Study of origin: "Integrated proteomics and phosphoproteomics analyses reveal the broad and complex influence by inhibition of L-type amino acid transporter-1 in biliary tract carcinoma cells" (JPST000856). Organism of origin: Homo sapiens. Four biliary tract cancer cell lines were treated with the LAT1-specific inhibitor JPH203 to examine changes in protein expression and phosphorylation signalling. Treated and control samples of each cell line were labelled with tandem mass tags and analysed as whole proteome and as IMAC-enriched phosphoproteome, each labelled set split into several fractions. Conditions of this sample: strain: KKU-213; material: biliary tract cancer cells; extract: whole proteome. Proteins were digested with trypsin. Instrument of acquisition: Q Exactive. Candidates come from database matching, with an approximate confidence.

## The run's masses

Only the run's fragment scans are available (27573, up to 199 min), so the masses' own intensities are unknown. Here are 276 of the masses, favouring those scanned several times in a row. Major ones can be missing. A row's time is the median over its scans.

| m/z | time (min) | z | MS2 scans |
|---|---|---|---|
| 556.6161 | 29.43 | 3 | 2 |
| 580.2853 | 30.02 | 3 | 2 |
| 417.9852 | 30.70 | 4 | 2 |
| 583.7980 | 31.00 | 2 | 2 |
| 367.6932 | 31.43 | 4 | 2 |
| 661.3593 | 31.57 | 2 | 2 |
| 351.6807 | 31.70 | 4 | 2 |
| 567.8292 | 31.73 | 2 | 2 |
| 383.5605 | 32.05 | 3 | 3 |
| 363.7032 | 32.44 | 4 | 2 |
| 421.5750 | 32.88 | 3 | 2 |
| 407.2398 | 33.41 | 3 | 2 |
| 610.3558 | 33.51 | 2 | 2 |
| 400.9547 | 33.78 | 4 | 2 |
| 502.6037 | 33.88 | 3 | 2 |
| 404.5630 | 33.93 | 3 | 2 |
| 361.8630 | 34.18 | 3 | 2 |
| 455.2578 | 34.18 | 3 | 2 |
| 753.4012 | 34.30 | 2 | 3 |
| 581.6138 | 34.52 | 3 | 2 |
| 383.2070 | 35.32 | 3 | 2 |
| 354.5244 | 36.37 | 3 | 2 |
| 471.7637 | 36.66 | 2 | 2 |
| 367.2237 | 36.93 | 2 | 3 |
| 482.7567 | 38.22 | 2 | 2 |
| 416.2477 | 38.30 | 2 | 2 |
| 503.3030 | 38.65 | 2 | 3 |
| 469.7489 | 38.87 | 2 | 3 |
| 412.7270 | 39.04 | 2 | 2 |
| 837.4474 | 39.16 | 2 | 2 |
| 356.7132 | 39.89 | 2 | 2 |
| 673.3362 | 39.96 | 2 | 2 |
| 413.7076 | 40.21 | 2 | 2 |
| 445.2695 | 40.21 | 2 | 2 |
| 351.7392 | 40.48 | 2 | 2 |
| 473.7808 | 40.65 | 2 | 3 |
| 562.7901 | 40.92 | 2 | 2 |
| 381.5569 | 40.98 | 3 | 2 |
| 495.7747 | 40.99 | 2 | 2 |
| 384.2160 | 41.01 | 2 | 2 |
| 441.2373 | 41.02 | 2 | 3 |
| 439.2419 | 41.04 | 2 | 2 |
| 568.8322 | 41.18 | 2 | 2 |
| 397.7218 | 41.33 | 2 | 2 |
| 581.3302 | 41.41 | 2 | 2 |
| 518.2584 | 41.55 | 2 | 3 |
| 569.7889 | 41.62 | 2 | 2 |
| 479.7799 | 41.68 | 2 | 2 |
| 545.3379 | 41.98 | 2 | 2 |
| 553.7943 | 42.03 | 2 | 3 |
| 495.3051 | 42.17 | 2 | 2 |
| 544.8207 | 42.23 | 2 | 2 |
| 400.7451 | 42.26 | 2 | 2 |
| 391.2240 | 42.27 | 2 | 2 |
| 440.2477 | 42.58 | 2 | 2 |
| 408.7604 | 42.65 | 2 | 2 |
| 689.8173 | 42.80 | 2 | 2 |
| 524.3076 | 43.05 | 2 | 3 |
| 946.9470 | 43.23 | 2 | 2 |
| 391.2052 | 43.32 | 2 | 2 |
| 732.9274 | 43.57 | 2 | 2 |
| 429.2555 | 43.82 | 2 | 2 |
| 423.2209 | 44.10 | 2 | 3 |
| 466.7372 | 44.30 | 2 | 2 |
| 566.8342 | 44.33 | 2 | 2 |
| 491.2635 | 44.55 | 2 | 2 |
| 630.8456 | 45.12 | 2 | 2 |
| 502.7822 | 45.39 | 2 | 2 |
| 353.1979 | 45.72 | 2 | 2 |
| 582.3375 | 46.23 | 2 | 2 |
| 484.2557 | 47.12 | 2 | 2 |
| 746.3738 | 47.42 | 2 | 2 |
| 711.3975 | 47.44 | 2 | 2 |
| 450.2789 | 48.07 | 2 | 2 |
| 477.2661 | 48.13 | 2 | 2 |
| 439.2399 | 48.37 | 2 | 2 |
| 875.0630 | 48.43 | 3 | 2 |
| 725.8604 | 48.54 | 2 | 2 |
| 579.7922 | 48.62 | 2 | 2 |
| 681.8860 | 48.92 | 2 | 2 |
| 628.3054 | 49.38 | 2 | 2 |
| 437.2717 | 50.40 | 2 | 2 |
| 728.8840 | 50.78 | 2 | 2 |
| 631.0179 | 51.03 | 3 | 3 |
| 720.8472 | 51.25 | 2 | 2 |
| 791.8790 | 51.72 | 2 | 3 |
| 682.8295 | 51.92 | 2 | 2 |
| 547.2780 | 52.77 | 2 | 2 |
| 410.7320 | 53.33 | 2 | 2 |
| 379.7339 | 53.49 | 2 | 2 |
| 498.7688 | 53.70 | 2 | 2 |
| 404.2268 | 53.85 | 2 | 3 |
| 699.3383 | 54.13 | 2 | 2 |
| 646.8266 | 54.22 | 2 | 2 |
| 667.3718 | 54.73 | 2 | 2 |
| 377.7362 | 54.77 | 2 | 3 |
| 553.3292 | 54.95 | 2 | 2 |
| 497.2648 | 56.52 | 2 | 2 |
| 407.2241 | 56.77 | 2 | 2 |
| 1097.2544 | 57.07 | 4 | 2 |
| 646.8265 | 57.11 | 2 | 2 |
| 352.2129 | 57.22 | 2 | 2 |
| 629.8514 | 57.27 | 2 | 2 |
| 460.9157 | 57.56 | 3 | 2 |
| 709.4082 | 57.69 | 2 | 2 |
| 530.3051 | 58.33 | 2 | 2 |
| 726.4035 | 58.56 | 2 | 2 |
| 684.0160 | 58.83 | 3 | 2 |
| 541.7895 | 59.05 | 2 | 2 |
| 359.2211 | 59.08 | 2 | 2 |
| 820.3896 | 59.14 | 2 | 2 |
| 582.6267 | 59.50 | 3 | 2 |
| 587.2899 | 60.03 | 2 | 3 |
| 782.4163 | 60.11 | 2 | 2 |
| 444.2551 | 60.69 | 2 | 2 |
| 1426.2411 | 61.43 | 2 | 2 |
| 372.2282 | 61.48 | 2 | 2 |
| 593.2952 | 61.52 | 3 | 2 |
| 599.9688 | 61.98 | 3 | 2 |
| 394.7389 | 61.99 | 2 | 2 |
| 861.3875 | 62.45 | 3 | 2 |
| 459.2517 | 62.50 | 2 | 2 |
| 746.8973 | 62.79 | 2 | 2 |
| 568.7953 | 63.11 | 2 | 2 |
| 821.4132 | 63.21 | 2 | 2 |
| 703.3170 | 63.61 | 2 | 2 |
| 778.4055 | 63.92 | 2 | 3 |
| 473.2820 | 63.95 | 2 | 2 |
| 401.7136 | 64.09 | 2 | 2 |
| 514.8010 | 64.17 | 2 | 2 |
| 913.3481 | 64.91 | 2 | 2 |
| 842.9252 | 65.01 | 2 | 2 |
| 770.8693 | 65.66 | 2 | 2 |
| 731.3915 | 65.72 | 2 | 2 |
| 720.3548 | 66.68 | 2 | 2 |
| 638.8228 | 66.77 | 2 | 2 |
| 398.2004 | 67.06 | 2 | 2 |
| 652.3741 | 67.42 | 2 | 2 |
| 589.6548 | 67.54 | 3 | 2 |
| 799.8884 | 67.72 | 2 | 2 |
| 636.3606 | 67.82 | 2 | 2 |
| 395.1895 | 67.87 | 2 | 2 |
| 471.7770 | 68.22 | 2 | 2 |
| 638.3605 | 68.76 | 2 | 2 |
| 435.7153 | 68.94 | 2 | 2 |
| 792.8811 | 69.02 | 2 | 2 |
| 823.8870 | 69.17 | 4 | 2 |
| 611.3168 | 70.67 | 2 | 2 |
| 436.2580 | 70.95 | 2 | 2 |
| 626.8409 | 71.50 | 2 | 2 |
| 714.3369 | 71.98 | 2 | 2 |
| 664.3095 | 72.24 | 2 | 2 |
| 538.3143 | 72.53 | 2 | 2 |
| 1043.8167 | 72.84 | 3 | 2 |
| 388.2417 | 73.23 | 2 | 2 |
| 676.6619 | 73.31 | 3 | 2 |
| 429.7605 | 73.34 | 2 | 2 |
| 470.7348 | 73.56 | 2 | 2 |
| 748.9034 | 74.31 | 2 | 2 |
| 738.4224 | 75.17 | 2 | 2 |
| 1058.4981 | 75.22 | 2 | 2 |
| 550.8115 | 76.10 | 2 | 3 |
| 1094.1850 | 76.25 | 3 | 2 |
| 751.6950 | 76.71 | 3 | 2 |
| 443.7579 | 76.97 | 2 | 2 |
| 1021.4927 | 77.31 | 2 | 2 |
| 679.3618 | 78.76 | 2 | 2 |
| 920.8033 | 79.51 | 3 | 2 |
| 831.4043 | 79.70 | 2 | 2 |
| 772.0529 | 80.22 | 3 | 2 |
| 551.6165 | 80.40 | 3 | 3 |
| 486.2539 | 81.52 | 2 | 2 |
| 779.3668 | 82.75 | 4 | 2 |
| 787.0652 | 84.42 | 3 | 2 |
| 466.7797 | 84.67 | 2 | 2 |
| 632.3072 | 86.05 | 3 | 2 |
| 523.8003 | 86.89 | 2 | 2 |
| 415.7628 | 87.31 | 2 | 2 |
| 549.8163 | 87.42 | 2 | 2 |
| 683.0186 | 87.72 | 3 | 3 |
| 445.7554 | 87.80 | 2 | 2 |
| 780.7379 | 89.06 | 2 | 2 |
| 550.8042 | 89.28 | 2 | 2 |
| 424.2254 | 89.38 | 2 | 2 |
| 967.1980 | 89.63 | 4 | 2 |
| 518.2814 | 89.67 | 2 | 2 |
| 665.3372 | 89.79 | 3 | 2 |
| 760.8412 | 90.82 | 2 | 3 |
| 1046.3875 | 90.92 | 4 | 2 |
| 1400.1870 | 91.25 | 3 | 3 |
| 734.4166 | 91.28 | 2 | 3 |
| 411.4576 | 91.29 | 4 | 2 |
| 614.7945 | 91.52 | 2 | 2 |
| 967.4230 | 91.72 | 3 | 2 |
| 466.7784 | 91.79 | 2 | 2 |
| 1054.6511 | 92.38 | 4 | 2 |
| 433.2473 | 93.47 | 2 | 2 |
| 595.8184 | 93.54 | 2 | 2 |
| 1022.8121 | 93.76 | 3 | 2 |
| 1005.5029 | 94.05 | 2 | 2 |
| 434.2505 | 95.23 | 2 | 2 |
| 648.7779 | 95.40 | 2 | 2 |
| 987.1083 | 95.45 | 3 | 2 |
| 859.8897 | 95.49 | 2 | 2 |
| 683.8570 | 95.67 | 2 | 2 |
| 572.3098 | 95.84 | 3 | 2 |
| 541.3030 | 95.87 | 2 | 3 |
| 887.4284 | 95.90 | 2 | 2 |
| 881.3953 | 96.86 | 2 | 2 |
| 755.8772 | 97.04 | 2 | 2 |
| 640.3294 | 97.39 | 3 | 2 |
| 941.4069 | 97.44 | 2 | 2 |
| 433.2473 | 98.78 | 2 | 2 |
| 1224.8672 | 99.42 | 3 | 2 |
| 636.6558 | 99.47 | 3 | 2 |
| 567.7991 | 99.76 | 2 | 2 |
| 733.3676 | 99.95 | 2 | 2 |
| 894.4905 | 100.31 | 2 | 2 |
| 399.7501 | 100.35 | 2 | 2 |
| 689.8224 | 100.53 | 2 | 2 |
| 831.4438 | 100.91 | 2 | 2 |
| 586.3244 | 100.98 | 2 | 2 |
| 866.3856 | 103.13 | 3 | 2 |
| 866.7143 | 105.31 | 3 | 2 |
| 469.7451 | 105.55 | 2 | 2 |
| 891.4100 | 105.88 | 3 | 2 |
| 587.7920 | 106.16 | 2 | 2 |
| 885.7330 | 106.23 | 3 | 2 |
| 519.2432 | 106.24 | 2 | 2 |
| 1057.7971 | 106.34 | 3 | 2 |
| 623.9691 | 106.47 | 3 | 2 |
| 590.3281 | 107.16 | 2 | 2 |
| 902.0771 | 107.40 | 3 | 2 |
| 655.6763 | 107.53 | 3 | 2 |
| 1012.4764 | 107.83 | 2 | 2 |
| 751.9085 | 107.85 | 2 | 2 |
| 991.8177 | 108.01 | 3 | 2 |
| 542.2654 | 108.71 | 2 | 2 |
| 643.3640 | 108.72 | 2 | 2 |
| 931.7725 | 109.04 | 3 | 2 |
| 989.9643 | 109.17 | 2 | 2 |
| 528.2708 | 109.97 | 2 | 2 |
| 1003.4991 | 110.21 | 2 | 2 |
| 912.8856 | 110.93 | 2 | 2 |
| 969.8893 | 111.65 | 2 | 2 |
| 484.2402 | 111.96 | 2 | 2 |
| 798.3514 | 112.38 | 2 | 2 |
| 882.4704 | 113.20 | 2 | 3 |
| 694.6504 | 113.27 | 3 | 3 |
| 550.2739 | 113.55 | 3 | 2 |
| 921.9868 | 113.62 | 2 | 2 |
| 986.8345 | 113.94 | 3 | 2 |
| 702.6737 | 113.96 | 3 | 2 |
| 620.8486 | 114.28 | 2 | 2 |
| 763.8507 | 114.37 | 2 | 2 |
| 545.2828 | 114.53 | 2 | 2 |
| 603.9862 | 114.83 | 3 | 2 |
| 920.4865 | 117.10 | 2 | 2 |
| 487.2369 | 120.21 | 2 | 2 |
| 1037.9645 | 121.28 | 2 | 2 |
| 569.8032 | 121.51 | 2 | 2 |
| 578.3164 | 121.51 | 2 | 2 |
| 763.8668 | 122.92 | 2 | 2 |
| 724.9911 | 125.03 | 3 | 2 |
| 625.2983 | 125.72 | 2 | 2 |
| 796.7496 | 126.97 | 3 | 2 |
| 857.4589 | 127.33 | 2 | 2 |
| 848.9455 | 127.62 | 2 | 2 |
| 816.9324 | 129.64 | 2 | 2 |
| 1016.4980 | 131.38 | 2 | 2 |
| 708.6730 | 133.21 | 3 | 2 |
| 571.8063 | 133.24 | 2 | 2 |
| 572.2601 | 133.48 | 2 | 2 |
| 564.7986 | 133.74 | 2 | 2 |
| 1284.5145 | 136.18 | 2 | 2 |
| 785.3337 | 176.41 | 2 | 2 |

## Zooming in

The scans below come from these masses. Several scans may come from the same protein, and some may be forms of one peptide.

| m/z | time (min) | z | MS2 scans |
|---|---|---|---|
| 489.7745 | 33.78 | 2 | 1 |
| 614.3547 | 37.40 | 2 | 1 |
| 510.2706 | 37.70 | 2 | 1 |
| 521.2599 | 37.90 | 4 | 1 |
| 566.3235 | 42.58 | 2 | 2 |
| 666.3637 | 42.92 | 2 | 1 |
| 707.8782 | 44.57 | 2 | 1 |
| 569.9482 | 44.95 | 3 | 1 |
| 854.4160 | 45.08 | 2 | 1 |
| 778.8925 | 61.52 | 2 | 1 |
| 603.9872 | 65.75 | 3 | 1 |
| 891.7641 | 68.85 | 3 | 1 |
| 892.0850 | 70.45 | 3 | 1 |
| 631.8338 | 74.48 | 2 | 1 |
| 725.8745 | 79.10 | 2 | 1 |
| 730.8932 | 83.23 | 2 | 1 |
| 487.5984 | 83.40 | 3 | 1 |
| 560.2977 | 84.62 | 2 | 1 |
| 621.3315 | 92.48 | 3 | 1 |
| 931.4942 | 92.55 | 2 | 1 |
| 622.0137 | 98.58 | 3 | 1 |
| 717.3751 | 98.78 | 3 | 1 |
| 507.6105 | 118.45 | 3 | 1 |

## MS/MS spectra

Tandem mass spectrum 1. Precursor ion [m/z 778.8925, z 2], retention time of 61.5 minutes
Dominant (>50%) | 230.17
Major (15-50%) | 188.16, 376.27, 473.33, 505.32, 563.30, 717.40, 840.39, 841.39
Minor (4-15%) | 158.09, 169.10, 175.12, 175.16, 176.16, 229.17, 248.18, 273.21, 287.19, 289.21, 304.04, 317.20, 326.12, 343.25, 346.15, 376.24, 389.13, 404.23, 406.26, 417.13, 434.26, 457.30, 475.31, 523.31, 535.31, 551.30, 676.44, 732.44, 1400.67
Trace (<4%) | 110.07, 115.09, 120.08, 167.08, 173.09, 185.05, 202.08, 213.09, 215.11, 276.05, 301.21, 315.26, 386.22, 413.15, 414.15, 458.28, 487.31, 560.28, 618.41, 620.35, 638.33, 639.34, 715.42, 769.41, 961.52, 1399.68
Candidate sequences:
1) (tmt)-SSFSSDPDEK(tmt) 99%
From: Proliferation marker protein Ki-67 (MKI67, P46013)
Peak identities:
immonium F	120.08
intact tag	230.17
a1	289.21
b1	317.20
a2	376.24
y1	376.27
b2-H2O	386.22
b2	404.23
y2-H2O	487.31
y2	505.32
a3	523.31
b3	551.30
y3	620.35
b4	638.33
y4	717.40
b6	840.39
b6 isotope	841.39

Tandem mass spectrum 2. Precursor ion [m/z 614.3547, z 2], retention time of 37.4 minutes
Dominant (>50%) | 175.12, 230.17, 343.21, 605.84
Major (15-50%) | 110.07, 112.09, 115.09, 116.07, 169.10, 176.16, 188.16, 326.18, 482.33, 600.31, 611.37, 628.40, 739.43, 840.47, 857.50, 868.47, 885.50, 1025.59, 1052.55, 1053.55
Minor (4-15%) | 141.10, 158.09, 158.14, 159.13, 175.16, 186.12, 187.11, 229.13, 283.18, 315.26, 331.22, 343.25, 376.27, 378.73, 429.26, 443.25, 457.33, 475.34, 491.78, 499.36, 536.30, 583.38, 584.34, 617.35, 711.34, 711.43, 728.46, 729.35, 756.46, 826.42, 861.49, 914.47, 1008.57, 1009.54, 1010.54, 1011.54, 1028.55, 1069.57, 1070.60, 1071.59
Candidate sequences:
1) (tmt)-IREQEPAR 99%
From: Proliferation marker protein Ki-67 (MKI67, P46013)
Peak identities:
immonium R-NH3	112.09
internal-PA-CO	141.10
y1-NH3	158.09
internal-PA	169.10
y1	175.12
y2-NH3	229.13
intact tag	230.17
a1	315.26
y3-NH3	326.18
y3	343.21
b1	343.25
b4++	378.73
b5++	443.25
b2-NH3	482.33
b6++	491.78
b2	499.36
y5	600.31
parent-NH3++	605.84
b3-NH3	611.37
b3	628.40
y6-H2O	711.34
a4	728.46
y6	729.35
b4-NH3	739.43
b4	756.46
a5	857.50
b5-NH3	868.47
b5	885.50

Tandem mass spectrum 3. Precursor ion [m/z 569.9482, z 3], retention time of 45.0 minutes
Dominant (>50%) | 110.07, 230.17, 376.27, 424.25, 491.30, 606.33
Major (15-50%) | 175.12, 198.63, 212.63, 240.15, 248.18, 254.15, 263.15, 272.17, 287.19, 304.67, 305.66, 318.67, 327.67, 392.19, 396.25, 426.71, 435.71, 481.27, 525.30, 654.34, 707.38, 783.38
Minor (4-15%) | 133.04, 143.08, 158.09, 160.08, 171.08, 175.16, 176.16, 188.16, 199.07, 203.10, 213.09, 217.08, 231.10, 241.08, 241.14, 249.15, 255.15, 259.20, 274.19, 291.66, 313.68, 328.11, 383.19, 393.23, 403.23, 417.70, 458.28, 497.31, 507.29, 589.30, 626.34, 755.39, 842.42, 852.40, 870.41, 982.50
Candidate sequences:
1) (tmt)-GHTEESMTN(deam)DK(tmt) 99%
From: Proliferation marker protein Ki-67 (MKI67, P46013)
Peak identities:
immonium H	110.07
internal-ES-H2O	199.07
internal-TE-CO	203.10
b2++	212.63
internal-TE-H2O	213.09
internal-ES	217.08
intact tag	230.17
internal-TE	231.10
b3-H2O++	254.15
a1	259.20
b3++	263.15
b1	287.19
b4-H2O++	318.67
b4++	327.67
y1	376.27
b5-H2O++	383.19
b5++	392.19
a2	396.25
b2	424.25
b6-H2O++	426.71
b6++	435.71
y2	491.30
a3	497.31
b3-H2O	507.29
b3	525.30
y3-NH3	589.30
y3	606.33
a4	626.34
b4	654.34
y4	707.38
a5	755.39
b5	783.38
a6	842.42
b6-H2O	852.40
b6	870.41

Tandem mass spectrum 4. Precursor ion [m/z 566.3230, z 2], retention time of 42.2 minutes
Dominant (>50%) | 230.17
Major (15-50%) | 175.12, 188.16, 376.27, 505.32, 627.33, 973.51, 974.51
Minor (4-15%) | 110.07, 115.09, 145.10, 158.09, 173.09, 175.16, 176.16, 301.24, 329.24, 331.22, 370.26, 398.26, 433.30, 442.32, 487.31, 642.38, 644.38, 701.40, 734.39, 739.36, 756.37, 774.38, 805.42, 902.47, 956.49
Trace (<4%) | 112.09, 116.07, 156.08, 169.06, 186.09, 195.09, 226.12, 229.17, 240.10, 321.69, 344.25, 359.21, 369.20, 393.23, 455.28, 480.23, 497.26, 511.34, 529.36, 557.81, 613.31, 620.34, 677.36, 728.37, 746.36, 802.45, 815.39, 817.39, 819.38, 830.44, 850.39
Candidate sequences:
1) (tmt)-PAGGDEK(tmt) 99%
From: Proliferation marker protein Ki-67 (MKI67, P46013)
Peak identities:
internal-AGG	186.09
intact tag	230.17
a2	370.26
y1	376.27
b2	398.26
b3	455.28
y2-H2O	487.31
y2	505.32
parent-NH3++	557.81
y3	620.34
b5	627.33
y4	677.36
a6	728.37
y5	734.39
b6	756.37
y6	805.42

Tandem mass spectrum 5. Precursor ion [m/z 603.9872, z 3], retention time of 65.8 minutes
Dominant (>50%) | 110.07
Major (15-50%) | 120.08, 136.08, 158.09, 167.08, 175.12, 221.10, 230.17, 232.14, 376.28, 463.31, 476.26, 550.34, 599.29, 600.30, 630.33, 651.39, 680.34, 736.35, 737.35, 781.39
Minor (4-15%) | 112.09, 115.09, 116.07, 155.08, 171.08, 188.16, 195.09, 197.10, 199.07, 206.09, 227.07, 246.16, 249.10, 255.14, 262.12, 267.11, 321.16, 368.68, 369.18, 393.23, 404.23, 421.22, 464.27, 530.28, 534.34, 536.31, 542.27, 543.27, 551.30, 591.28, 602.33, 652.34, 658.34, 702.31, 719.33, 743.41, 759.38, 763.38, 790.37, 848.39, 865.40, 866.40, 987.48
Candidate sequences:
1) (tmt)-SSPELEDTATSSK(tmt) 99%
From: Proliferation marker protein Ki-67 (MKI67, P46013)
Peak identities:
intact tag	230.17
y1	376.28
b2	404.23
y2	463.31
y3	550.34
a4	602.33
b4	630.33
y4	651.39
b5	743.41
b7	987.48

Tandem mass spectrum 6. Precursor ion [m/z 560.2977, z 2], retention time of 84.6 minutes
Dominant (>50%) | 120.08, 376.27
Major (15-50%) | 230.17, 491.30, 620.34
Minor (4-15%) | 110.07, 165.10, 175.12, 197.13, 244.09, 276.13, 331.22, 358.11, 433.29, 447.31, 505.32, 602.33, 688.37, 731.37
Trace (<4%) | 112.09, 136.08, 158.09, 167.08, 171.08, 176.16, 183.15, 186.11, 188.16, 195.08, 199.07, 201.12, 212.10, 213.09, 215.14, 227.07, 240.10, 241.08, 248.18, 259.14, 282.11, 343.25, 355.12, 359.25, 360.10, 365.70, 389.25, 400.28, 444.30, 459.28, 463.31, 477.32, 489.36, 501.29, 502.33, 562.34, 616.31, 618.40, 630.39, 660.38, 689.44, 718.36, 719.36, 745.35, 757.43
Candidate sequences: no confident match

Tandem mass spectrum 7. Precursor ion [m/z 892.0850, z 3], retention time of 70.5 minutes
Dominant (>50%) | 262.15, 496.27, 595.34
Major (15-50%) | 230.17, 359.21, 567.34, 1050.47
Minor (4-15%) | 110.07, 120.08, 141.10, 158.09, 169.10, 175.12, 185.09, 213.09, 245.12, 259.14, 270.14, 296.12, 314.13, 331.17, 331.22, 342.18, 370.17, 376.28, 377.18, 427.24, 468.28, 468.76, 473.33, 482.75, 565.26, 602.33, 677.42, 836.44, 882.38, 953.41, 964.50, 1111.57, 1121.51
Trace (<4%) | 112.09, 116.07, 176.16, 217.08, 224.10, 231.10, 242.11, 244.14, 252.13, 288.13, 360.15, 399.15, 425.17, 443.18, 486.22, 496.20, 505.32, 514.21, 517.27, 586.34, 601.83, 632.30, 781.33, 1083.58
Candidate sequences:
1) (tmt)-EHVPSGQFPDTEAPATSETSN(deam)SR 99%
From: Starch-binding domain-containing protein 1 (STBD1, O95210)
Peak identities:
immonium H	110.07
immonium R-NH3	112.09
immonium F	120.08
internal-AP-CO	141.10
y1-NH3	158.09
internal-AP	169.10
y1	175.12
internal-PS	185.09
internal-PD	213.09
internal-DT	217.08
internal-PSG-H2O	224.10
intact tag	230.17
internal-TE	231.10
internal-PSG	242.11
y2-H2O	244.14
y2-NH3	245.12
internal-PAT-H2O	252.13
y2	262.15
internal-PAT	270.14
internal-PDT-H2O	296.12
internal-PDT	314.13
a1	331.22
b1	359.21
y3-NH3	360.15
internal-PSGQ	370.17
y3	377.18
internal-PDTE	443.18
a2	468.28
b7++	482.75
internal-PATSE	486.22
b2	496.27
internal-PDTEA	514.21
y5	565.26
a3	567.34
b3	595.34
y7	781.33
b6	836.44
y8	882.38
y9	953.41
b7	964.50
y10	1050.47
a8	1083.58
b8	1111.57
y11	1121.51

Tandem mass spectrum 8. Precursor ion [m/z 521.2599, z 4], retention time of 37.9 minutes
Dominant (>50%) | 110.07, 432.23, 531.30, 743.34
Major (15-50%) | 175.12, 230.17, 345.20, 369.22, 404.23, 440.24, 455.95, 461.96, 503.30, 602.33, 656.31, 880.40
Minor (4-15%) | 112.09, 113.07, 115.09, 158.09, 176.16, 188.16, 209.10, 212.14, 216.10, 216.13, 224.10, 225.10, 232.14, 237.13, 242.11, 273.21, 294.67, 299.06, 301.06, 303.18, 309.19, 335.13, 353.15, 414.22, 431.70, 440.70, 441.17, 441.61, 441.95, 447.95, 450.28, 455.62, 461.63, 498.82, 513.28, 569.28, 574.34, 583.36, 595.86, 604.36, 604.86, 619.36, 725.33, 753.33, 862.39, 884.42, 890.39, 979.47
Candidate sequences:
1) (tmt)-DSVAQGTTNVHSSEHAGR 99%
From: Proliferation marker protein Ki-67 (MKI67, P46013)
Peak identities:
immonium H	110.07
immonium R-NH3	112.09
y1-NH3	158.09
y1	175.12
internal-HA	209.10
internal-TN	216.10
internal-HS	225.10
intact tag	230.17
y2	232.14
internal-VH	237.13
y3	303.18
b1	345.20
a2	404.23
b2-H2O	414.22
y8-H2O++	431.70
b2	432.23
y4	440.24
y8++	440.70
internal-HSSE	441.17
a3	503.30
b3-H2O	513.28
b3	531.30
y5	569.28
a4	574.34
b4	602.33
y6	656.31
y7-H2O	725.33
y7	743.34
y8-H2O	862.39
y8	880.40
y9	979.47

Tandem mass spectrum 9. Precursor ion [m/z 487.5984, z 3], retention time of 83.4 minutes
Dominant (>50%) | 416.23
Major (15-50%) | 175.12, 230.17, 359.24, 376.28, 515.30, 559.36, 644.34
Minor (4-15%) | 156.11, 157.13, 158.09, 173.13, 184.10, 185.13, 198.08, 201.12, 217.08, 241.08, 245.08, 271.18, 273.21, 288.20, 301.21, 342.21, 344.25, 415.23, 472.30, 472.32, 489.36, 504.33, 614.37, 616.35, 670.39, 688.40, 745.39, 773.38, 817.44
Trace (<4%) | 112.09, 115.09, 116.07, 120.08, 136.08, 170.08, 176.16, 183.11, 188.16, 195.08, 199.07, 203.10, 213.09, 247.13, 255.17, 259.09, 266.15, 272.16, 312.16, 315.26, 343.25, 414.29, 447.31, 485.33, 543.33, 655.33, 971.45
Candidate sequences:
1) (tmt)-ADVEEESLALR 99%
From: Proliferation marker protein Ki-67 (MKI67, P46013)
Peak identities:
immonium R-NH3	112.09
internal-LA-CO	157.13
y1-NH3	158.09
internal-SL-CO	173.13
y1	175.12
internal-SL-H2O	183.11
internal-LA	185.13
internal-ES-H2O	199.07
internal-SL	201.12
internal-ES	217.08
intact tag	230.17
internal-EE-H2O	241.08
internal-EE	259.09
y2-NH3	271.18
internal-SLA	272.16
a1	273.21
y2	288.20
b1	301.21
y3-NH3	342.21
y3	359.24
b2	416.23
y4	472.32
b3	515.30
y5	559.36
a4	616.35
b4	644.34
y6-H2O	670.39
y6	688.40
a5	745.39
b5	773.38
y7	817.44
b7-H2O	971.45

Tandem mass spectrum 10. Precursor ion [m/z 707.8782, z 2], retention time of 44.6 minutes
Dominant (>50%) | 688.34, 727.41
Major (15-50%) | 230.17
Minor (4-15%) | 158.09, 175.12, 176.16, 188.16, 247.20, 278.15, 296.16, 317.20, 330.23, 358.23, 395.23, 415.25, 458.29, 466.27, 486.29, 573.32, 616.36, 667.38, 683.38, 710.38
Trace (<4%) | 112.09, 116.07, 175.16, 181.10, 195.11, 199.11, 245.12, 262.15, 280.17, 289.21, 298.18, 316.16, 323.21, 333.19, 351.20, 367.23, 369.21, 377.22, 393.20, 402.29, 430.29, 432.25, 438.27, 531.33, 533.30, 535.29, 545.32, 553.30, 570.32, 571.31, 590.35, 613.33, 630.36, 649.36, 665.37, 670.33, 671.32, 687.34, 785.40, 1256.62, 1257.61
Candidate sequences:
1) (tmt)-QGASDPPTVASR 99%
From: Ladinin-1 (LAD1, O00515)
Peak identities:
immonium R-NH3	112.09
y1-NH3	158.09
y1	175.12
internal-PT-H2O	181.10
internal-PP	195.11
internal-PT	199.11
intact tag	230.17
y2-NH3	245.12
y2	262.15
internal-PPT-H2O	278.15
internal-PTV-H2O	280.17
internal-PPT	296.16
internal-PTV	298.18
y3-NH3	316.16
a1	330.23
y3	333.19
b1	358.23
internal-PTVA	369.21
internal-PPTV	395.23
b2	415.25
y4	432.25
a3	458.29
internal-PPTVA	466.27
b3	486.29
y5	533.30
a4	545.32
internal-PPTVAS	553.30
b4	573.32
y6-NH3	613.33
y6	630.36
b5-H2O	670.33
b5-NH3	671.32
b5	688.34
y7-NH3	710.38
y7	727.41
b6	785.40

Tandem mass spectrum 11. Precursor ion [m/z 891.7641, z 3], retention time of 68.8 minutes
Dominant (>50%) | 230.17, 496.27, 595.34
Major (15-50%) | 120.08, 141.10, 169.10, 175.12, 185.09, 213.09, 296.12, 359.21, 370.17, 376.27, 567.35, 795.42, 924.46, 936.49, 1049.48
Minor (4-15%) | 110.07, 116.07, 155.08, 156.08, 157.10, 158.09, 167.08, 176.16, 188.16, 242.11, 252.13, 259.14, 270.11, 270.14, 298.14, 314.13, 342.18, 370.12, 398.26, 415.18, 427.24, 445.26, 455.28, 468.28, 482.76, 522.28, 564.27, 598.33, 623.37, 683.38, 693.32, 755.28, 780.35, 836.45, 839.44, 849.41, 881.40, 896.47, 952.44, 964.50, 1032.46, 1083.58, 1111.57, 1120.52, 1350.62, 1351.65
Compared with scan 7, the neutral mass is about 0.96 Da lighter. Shared peaks include scan 7's b1, b2, b3, b6, b7, b7++, b8 and y1. Moved by the same mass: that scan's y8 to 881.40, y9 to 952.44, y10 to 1049.48, y11 to 1120.52.
Candidate sequences:
1) (tmt)-EHVPSGQFPDTEAPATSETSNSR 90%
From: Starch-binding domain-containing protein 1 (STBD1, O95210)
Peak identities:
immonium H	110.07
immonium F	120.08
internal-AP-CO	141.10
internal-PS-CO	157.10
y1-NH3	158.09
internal-PS-H2O	167.08
internal-AP	169.10
y1	175.12
internal-PS	185.09
internal-PD	213.09
intact tag	230.17
internal-PSG	242.11
internal-PAT-H2O	252.13
internal-PAT	270.14
internal-PDT-H2O	296.12
internal-EAP	298.14
internal-PDT	314.13
b1	359.21
internal-PSGQ	370.17
a2	468.28
b7++	482.76
b2	496.27
y5	564.27
a3	567.35
b3	595.34
y6	693.32
y7	780.35
b6	836.45
y8	881.40
y9	952.44
b7	964.50
y10-NH3	1032.46
y10	1049.48
a8	1083.58
b8	1111.57
y11	1120.52
y13	1350.62

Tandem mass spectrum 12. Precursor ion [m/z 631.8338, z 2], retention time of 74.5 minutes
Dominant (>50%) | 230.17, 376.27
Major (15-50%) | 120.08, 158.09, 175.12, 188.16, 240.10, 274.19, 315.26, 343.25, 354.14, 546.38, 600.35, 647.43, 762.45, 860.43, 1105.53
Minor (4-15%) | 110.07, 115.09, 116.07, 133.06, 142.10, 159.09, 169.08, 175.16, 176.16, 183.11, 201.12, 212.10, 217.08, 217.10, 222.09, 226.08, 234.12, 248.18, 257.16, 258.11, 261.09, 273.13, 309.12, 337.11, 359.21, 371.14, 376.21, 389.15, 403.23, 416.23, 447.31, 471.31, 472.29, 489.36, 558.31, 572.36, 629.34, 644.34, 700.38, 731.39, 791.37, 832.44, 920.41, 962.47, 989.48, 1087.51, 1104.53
Candidate sequences:
1) (tmt)-IEQMEEVR 99%
From: Nischarin (NISCH, Q9Y2I1)
Peak identities:
y1-NH3	158.09
y1	175.12
intact tag	230.17
y2-NH3	257.16
y2	274.19
a1	315.26
b1	343.25
internal-EQM-H2O	371.14
internal-EQM	389.15
y3	403.23
b2	472.29
a3	572.36
b3	600.35
b4	731.39
y6	791.37
a5	832.44
b5	860.43
y7	920.41
b6	989.48

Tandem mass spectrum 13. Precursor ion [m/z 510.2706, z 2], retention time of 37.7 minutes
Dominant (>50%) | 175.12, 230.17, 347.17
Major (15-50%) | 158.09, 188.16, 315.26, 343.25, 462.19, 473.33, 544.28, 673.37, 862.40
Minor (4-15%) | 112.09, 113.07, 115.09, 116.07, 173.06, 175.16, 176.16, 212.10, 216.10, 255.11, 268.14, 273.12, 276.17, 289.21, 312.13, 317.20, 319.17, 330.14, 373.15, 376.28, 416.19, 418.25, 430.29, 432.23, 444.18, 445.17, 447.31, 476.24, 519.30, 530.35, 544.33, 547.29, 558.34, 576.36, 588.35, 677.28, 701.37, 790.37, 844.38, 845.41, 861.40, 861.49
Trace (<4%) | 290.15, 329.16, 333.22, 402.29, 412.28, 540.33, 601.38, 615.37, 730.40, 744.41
Candidate sequences:
1) (tmt)-LSQN(deam)GDR 99%
From: Ladinin-1 (LAD1, O00515)
Peak identities:
immonium R-NH3	112.09
y1-NH3	158.09
internal-N(deam)G	173.06
y1	175.12
internal-SQ	216.10
intact tag	230.17
y2-NH3	273.12
y2	290.15
a1	315.26
y3-H2O	329.16
y3-NH3	330.14
b1	343.25
y3	347.17
a2	402.29
b2-H2O	412.28
b2	430.29
y4-H2O	444.18
y4-NH3	445.17
y4	462.19
a3	530.35
b3-H2O	540.33
b3	558.34
b4	673.37
y6	677.28
b5	730.40
b6	845.41

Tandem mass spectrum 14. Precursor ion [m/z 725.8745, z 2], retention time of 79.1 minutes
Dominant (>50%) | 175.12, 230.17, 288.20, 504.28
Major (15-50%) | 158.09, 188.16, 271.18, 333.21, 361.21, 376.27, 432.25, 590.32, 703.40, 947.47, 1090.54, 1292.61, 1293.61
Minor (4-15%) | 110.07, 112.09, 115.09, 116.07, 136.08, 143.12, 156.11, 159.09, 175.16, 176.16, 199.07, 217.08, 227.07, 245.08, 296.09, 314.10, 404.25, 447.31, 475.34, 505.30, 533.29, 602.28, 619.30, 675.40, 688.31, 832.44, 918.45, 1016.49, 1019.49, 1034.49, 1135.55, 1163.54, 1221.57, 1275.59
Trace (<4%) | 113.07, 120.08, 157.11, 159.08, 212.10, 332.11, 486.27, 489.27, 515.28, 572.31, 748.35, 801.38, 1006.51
Candidate sequences:
1) (tmt)-MATGIEDSELR 99%
From: Cullin-4A (CUL4A, Q13619)
Peak identities:
immonium R-NH3	112.09
y1-H2O	157.11
y1-NH3	158.09
internal-TG	159.08
y1	175.12
internal-SE-H2O	199.07
internal-SE	217.08
internal-ED-H2O	227.07
intact tag	230.17
internal-ED	245.08
y2-NH3	271.18
y2	288.20
internal-EDS-H2O	314.10
internal-EDS	332.11
a1	333.21
b1	361.21
a2	404.25
b2	432.25
y4-H2O	486.27
y4	504.28
a3	505.30
b3-H2O	515.28
b3	533.29
b4-H2O	572.31
b4	590.32
y5-NH3	602.28
y5	619.30
a5	675.40
b5	703.40
y6	748.35
b6	832.44
y8	918.45
b7	947.47
a8	1006.51
b8-H2O	1016.49
y9	1019.49
b8	1034.49
y10	1090.54
a9	1135.55
b9	1163.54

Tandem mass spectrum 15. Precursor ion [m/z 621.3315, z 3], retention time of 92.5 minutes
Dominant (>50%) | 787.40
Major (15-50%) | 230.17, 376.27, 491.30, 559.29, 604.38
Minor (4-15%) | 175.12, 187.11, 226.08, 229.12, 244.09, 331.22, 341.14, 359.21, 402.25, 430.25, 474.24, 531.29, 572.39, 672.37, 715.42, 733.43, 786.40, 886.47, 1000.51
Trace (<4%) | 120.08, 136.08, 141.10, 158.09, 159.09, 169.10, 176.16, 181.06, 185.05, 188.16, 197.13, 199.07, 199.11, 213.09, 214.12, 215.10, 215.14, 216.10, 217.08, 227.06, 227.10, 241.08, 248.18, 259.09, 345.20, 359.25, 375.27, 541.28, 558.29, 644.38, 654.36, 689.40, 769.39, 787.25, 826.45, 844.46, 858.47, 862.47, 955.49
Candidate sequences:
1) (tmt)-EAELDVNEELDK(tmt) 99%
From: Platelet-activating factor acetylhydrolase IB subunit beta (PAFAH1B1, P43034)
Peak identities:
internal-DV-CO	187.11
internal-VN	214.12
internal-DV	215.10
internal-NE-CO	216.10
internal-NE-H2O	226.08
internal-LD	229.12
intact tag	230.17
internal-EE-H2O	241.08
internal-NE	244.09
internal-EE	259.09
a1	331.22
b1	359.21
y1-NH3	359.25
y1	376.27
a2	402.25
b2	430.25
y2	491.30
a3	531.29
b3-H2O	541.28
b3	559.29
y3	604.38
a4	644.38
b4-H2O	654.36
b4	672.37
y4-H2O	715.42
y4	733.43
b5-H2O	769.39
b5	787.40
y5-H2O	844.46
a6	858.47
y5	862.47
b6	886.47
b7	1000.51

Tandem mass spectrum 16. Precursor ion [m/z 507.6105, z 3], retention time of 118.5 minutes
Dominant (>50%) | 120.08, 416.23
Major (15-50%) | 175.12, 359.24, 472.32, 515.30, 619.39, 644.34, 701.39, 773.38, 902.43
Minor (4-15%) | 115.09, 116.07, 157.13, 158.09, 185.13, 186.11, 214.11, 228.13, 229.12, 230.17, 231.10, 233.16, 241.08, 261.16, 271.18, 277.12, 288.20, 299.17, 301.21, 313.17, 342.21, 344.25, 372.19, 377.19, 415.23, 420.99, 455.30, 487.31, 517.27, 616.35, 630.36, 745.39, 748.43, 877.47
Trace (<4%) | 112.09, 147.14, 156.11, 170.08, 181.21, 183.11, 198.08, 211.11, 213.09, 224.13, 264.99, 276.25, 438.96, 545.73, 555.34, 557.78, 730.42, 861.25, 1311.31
Candidate sequences:
1) (tmt)-ADVEEEFLALR 99%
From: Proliferation marker protein Ki-67 (MKI67, P46013)
Peak identities:
immonium R-NH3	112.09
immonium F	120.08
internal-LA-CO	157.13
y1-NH3	158.09
y1	175.12
internal-LA	185.13
internal-VE-H2O	211.11
internal-VE	229.12
intact tag	230.17
internal-FL-CO	233.16
internal-FL	261.16
y2-NH3	271.18
internal-EF	277.12
y2	288.20
b1	301.21
y3-NH3	342.21
y3	359.24
b2	416.23
y4-NH3	455.30
y4	472.32
a3	487.31
b3	515.30
a4	616.35
y5	619.39
b4	644.34
y6-H2O	730.42
a5	745.39
y6	748.43
b5	773.38
y7	877.47
b6	902.43

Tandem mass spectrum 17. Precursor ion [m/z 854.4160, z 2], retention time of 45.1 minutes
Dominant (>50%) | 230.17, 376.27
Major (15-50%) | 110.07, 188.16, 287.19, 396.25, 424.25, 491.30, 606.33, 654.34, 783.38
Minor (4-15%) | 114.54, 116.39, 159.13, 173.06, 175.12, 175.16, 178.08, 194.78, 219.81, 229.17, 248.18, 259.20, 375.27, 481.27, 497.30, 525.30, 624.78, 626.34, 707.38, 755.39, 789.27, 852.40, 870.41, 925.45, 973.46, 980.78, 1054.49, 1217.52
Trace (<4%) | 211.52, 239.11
Candidate sequences:
1) (tmt)-GHTEESMTDDK(tmt) 99%
From: Proliferation marker protein Ki-67 (MKI67, P46013)
Peak identities:
immonium H	110.07
intact tag	230.17
internal-HT	239.11
a1	259.20
b1	287.19
y1	376.27
a2	396.25
b2	424.25
y2	491.30
a3	497.30
b3	525.30
y3	606.33
a4	626.34
b4	654.34
y4	707.38
a5	755.39
b5	783.38
b6-H2O	852.40
b6	870.41
y6	925.45
y7	1054.49
b9	1217.52

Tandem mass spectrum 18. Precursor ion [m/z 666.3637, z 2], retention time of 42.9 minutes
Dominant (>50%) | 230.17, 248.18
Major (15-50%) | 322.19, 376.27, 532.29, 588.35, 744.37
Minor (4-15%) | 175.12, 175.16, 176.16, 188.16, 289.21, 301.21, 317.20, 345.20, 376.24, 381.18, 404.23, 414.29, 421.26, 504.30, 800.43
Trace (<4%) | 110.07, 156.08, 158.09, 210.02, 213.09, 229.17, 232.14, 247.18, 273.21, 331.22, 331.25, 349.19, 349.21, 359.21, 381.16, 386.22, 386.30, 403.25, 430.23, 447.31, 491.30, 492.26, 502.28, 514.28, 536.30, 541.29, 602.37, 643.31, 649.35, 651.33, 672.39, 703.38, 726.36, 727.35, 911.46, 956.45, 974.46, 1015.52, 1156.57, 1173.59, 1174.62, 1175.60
Candidate sequences:
1) (tmt)-SSQPDPDK(tmt) 99%
From: Proliferation marker protein Ki-67 (MKI67, P46013)
Peak identities:
intact tag	230.17
a1	289.21
b1	317.20
a2	376.24
y1	376.27
b2-H2O	386.22
b2	404.23
y2	491.30
a3	504.30
b3-H2O	514.28
b3	532.29
y3	588.35
y4	703.38
b5-H2O	726.36
b5-NH3	727.35
b5	744.37
y5	800.43
y6-NH3	911.46
b7	956.45
y7	1015.52

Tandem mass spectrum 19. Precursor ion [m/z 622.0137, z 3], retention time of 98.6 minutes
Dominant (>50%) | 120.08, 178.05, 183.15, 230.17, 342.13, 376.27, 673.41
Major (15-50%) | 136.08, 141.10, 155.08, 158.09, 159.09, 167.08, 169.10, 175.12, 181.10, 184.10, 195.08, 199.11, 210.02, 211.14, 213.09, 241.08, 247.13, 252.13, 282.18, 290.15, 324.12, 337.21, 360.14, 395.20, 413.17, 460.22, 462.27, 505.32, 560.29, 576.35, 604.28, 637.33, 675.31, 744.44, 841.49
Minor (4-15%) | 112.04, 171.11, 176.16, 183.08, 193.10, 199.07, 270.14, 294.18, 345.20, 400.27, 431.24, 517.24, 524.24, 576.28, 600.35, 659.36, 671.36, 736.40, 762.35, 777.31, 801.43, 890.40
Candidate sequences:
1) (ac)-SETAPLAPTIPAPAEK(tmt) 90%
From: Histone H1.3 (H1-3, P16402)
Peak identities:
intact tag	230.17
b2-H2O	241.08
internal-TAP-H2O	252.13
internal-TAP	270.14
internal-APL	282.18
y4++	337.21
b3-H2O	342.13
b3	360.14
y1	376.27
b4-H2O	413.17
y2	505.32
y3	576.35
y4	673.41
y5	744.44
y6	841.49

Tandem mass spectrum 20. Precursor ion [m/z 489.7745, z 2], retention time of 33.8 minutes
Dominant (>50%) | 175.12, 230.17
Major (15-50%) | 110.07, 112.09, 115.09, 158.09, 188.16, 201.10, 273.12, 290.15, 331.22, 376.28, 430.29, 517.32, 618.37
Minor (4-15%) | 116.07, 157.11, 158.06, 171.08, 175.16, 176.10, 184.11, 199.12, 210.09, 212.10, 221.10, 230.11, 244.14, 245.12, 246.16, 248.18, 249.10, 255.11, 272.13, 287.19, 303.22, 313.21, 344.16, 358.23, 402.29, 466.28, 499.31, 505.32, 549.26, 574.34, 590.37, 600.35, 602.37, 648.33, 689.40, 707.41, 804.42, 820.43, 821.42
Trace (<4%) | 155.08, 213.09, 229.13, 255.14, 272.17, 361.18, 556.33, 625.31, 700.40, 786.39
Candidate sequences:
1) (tmt)-TVSTAN(deam)R 99%
From: Proliferation marker protein Ki-67 (MKI67, P46013)
Peak identities:
immonium R-NH3	112.09
y1-H2O	157.11
y1-NH3	158.09
y1	175.12
intact tag	230.17
y2-H2O	272.13
y2-NH3	273.12
y2	290.15
a1	303.22
b1	331.22
y3-NH3	344.16
y3	361.18
a2	402.29
b2	430.29
b3-H2O	499.31
b3	517.32
y5	549.26
a4	590.37
b4-H2O	600.35
b4	618.37
y6	648.33
b5	689.40

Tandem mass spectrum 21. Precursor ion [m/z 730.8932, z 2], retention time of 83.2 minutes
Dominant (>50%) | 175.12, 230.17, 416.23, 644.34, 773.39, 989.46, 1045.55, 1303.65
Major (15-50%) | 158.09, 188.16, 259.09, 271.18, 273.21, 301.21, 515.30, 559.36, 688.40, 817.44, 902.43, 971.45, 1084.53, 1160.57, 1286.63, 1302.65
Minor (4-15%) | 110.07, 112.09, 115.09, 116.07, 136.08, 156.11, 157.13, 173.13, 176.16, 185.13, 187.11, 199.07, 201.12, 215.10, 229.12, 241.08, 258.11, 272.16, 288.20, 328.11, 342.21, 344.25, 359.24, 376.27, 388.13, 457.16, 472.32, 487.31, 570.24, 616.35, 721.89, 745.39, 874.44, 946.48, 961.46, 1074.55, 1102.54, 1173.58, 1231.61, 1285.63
Same neutral mass as scan 9, in a different charge state and at about the same time. The peaks in common include that scan's b5, y1, y2, y3, y4, y5, y6 and y7.
Candidate sequences:
1) (tmt)-ADVEEESLALR 99%
From: Proliferation marker protein Ki-67 (MKI67, P46013)
Peak identities:
immonium R-NH3	112.09
internal-LA-CO	157.13
y1-NH3	158.09
internal-SL-CO	173.13
y1	175.12
internal-LA	185.13
internal-DV-CO	187.11
internal-SL	201.12
internal-DV	215.10
internal-VE	229.12
intact tag	230.17
internal-EE-H2O	241.08
internal-EE	259.09
y2-NH3	271.18
internal-SLA	272.16
a1	273.21
y2	288.20
b1	301.21
y3-NH3	342.21
y3	359.24
internal-EEE	388.13
b2	416.23
y4	472.32
a3	487.31
b3	515.30
y5	559.36
a4	616.35
b4	644.34
y6	688.40
parent-H2O++	721.89
a5	745.39
b5	773.39
y7	817.44
a6	874.44
b6	902.43
y8	946.48
a7	961.46
b7-H2O	971.45
b7	989.46
y9	1045.55
a8	1074.55
b8-H2O	1084.53
b8	1102.54
y10	1160.57
b9	1173.58

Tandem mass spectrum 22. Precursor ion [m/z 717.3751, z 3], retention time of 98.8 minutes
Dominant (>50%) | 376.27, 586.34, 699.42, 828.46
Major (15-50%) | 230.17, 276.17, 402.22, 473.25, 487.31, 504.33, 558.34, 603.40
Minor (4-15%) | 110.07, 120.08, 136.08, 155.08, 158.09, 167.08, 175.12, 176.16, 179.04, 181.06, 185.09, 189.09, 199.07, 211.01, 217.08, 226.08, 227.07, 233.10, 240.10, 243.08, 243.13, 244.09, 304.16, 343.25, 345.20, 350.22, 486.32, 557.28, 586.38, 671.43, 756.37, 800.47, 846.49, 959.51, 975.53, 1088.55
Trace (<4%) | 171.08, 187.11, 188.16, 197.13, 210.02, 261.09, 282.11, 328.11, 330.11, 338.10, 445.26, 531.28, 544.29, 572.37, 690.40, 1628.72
Candidate sequences:
1) (tmt)-GDALIEMESEQDVQK(tmt) 99%
From: G-rich sequence factor 1 (GRSF1, Q12849)
Peak identities:
internal-ES-CO	189.09
internal-ES-H2O	199.07
internal-ES	217.08
intact tag	230.17
internal-EM-CO	233.10
internal-EM-H2O	243.08
internal-IE	243.13
internal-QD	244.09
internal-EM	261.09
y1	376.27
b2	402.22
a3	445.26
b3	473.25
y2-H2O	486.32
y2-NH3	487.31
y2	504.33
a4	558.34
b4	586.34
y3	603.40
a5	671.43
b5	699.42
a6	800.47
b6	828.46
y5	846.49
b7	959.51
y6	975.53
b8	1088.55

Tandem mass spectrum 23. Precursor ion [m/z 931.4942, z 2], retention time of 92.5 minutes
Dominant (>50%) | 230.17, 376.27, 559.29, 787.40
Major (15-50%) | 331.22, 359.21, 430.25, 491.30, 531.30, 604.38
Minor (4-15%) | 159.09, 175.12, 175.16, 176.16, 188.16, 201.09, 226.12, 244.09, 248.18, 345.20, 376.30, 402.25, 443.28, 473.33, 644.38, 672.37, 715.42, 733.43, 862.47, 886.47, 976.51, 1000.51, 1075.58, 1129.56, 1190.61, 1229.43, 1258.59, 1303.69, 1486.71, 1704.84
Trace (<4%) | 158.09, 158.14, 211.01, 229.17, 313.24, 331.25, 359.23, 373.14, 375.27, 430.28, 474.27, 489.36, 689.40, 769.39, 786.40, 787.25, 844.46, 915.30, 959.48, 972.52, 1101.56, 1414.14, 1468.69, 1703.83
The same neutral mass as scan 15, at another charge and at about the same time. Recurring here: that scan's b5, b6, b7, y1, y2, y3, y4 and y5.
Candidate sequences:
1) (tmt)-EAELDVNEELDK(tmt) 99%
From: Platelet-activating factor acetylhydrolase IB subunit beta (PAFAH1B1, P43034)
Peak identities:
internal-AE	201.09
intact tag	230.17
internal-NE	244.09
a1	331.22
b1	359.21
internal-NEE	373.14
y1	376.27
a2	402.25
b2	430.25
y2-NH3	474.27
y2	491.30
a3	531.30
b3	559.29
y3	604.38
a4	644.38
b4	672.37
y4-H2O	715.42
y4	733.43
b5-H2O	769.39
b5	787.40
y5-H2O	844.46
y5	862.47
b6	886.47
y6-NH3	959.48
a7	972.52
y6	976.51
b7	1000.51
y7	1075.58
a8	1101.56
b8	1129.56
y8	1190.61
b9	1258.59
y9	1303.69
b11-H2O	1468.69
b11	1486.71

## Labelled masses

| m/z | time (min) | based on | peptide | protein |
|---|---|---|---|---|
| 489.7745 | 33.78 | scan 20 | (tmt)-TVSTAN(deam)R | MKI67 |
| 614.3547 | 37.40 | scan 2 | (tmt)-IREQEPAR | MKI67 |
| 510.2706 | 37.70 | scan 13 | (tmt)-LSQN(deam)GDR | LAD1 |
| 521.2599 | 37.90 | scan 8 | (tmt)-DSVAQGTTNVHSSEHAGR | MKI67 |
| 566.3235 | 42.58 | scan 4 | (tmt)-PAGGDEK(tmt) | MKI67 |
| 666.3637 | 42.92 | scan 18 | (tmt)-SSQPDPDK(tmt) | MKI67 |
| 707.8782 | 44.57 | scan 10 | (tmt)-QGASDPPTVASR | LAD1 |
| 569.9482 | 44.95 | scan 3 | (tmt)-GHTEESMTN(deam)DK(tmt) | MKI67 |
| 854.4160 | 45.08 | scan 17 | (tmt)-GHTEESMTDDK(tmt) | MKI67 |
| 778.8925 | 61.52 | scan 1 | (tmt)-SSFSSDPDEK(tmt) | MKI67 |
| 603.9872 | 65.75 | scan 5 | (tmt)-SSPELEDTATSSK(tmt) | MKI67 |
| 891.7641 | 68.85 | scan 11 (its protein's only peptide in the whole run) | (tmt)-EHVPSGQFPDTEAPATSETSNSR | STBD1 (rests on one peptide) |
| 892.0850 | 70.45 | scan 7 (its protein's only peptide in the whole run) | (tmt)-EHVPSGQFPDTEAPATSETSN(deam)SR | STBD1 (rests on one peptide) |
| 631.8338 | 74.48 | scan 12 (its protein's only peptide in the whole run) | (tmt)-IEQMEEVR | NISCH (rests on one peptide) |
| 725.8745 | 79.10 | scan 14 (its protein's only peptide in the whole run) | (tmt)-MATGIEDSELR | CUL4A (rests on one peptide) |
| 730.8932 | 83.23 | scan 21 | (tmt)-ADVEEESLALR | MKI67 |
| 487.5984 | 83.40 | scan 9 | (tmt)-ADVEEESLALR | MKI67 |
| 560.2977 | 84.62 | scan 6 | unlabelled | - |
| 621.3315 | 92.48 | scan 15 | (tmt)-EAELDVNEELDK(tmt) | PAFAH1B1 |
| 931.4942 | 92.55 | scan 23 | (tmt)-EAELDVNEELDK(tmt) | PAFAH1B1 |
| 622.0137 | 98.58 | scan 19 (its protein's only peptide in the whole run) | (ac)-SETAPLAPTIPAPAEK(tmt) | H1-3 (rests on one peptide) |
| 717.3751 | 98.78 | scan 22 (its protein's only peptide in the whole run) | (tmt)-GDALIEMESEQDVQK(tmt) | GRSF1 (rests on one peptide) |
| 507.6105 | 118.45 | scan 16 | (tmt)-ADVEEEFLALR | MKI67 |

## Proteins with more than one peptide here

- Scans 1, 2, 3, 4, 5, 8, 9, 16, 17, 18, 20 and 21: 11 peptides of Proliferation marker protein Ki-67 (MKI67, P46013). These scans cover residues 115-122, 127-136, 173-190, 868-874, 1154-1164, 1179-1185, 1599-1609, 1617-1624, 1965-1975, 2246-2256 and 2827-2839 of its 3256 residues.
- Scans 10 and 13: 2 peptides of Ladinin-1 (LAD1, O00515). These scans cover residues 48-54 and 324-335 of its 517 residues.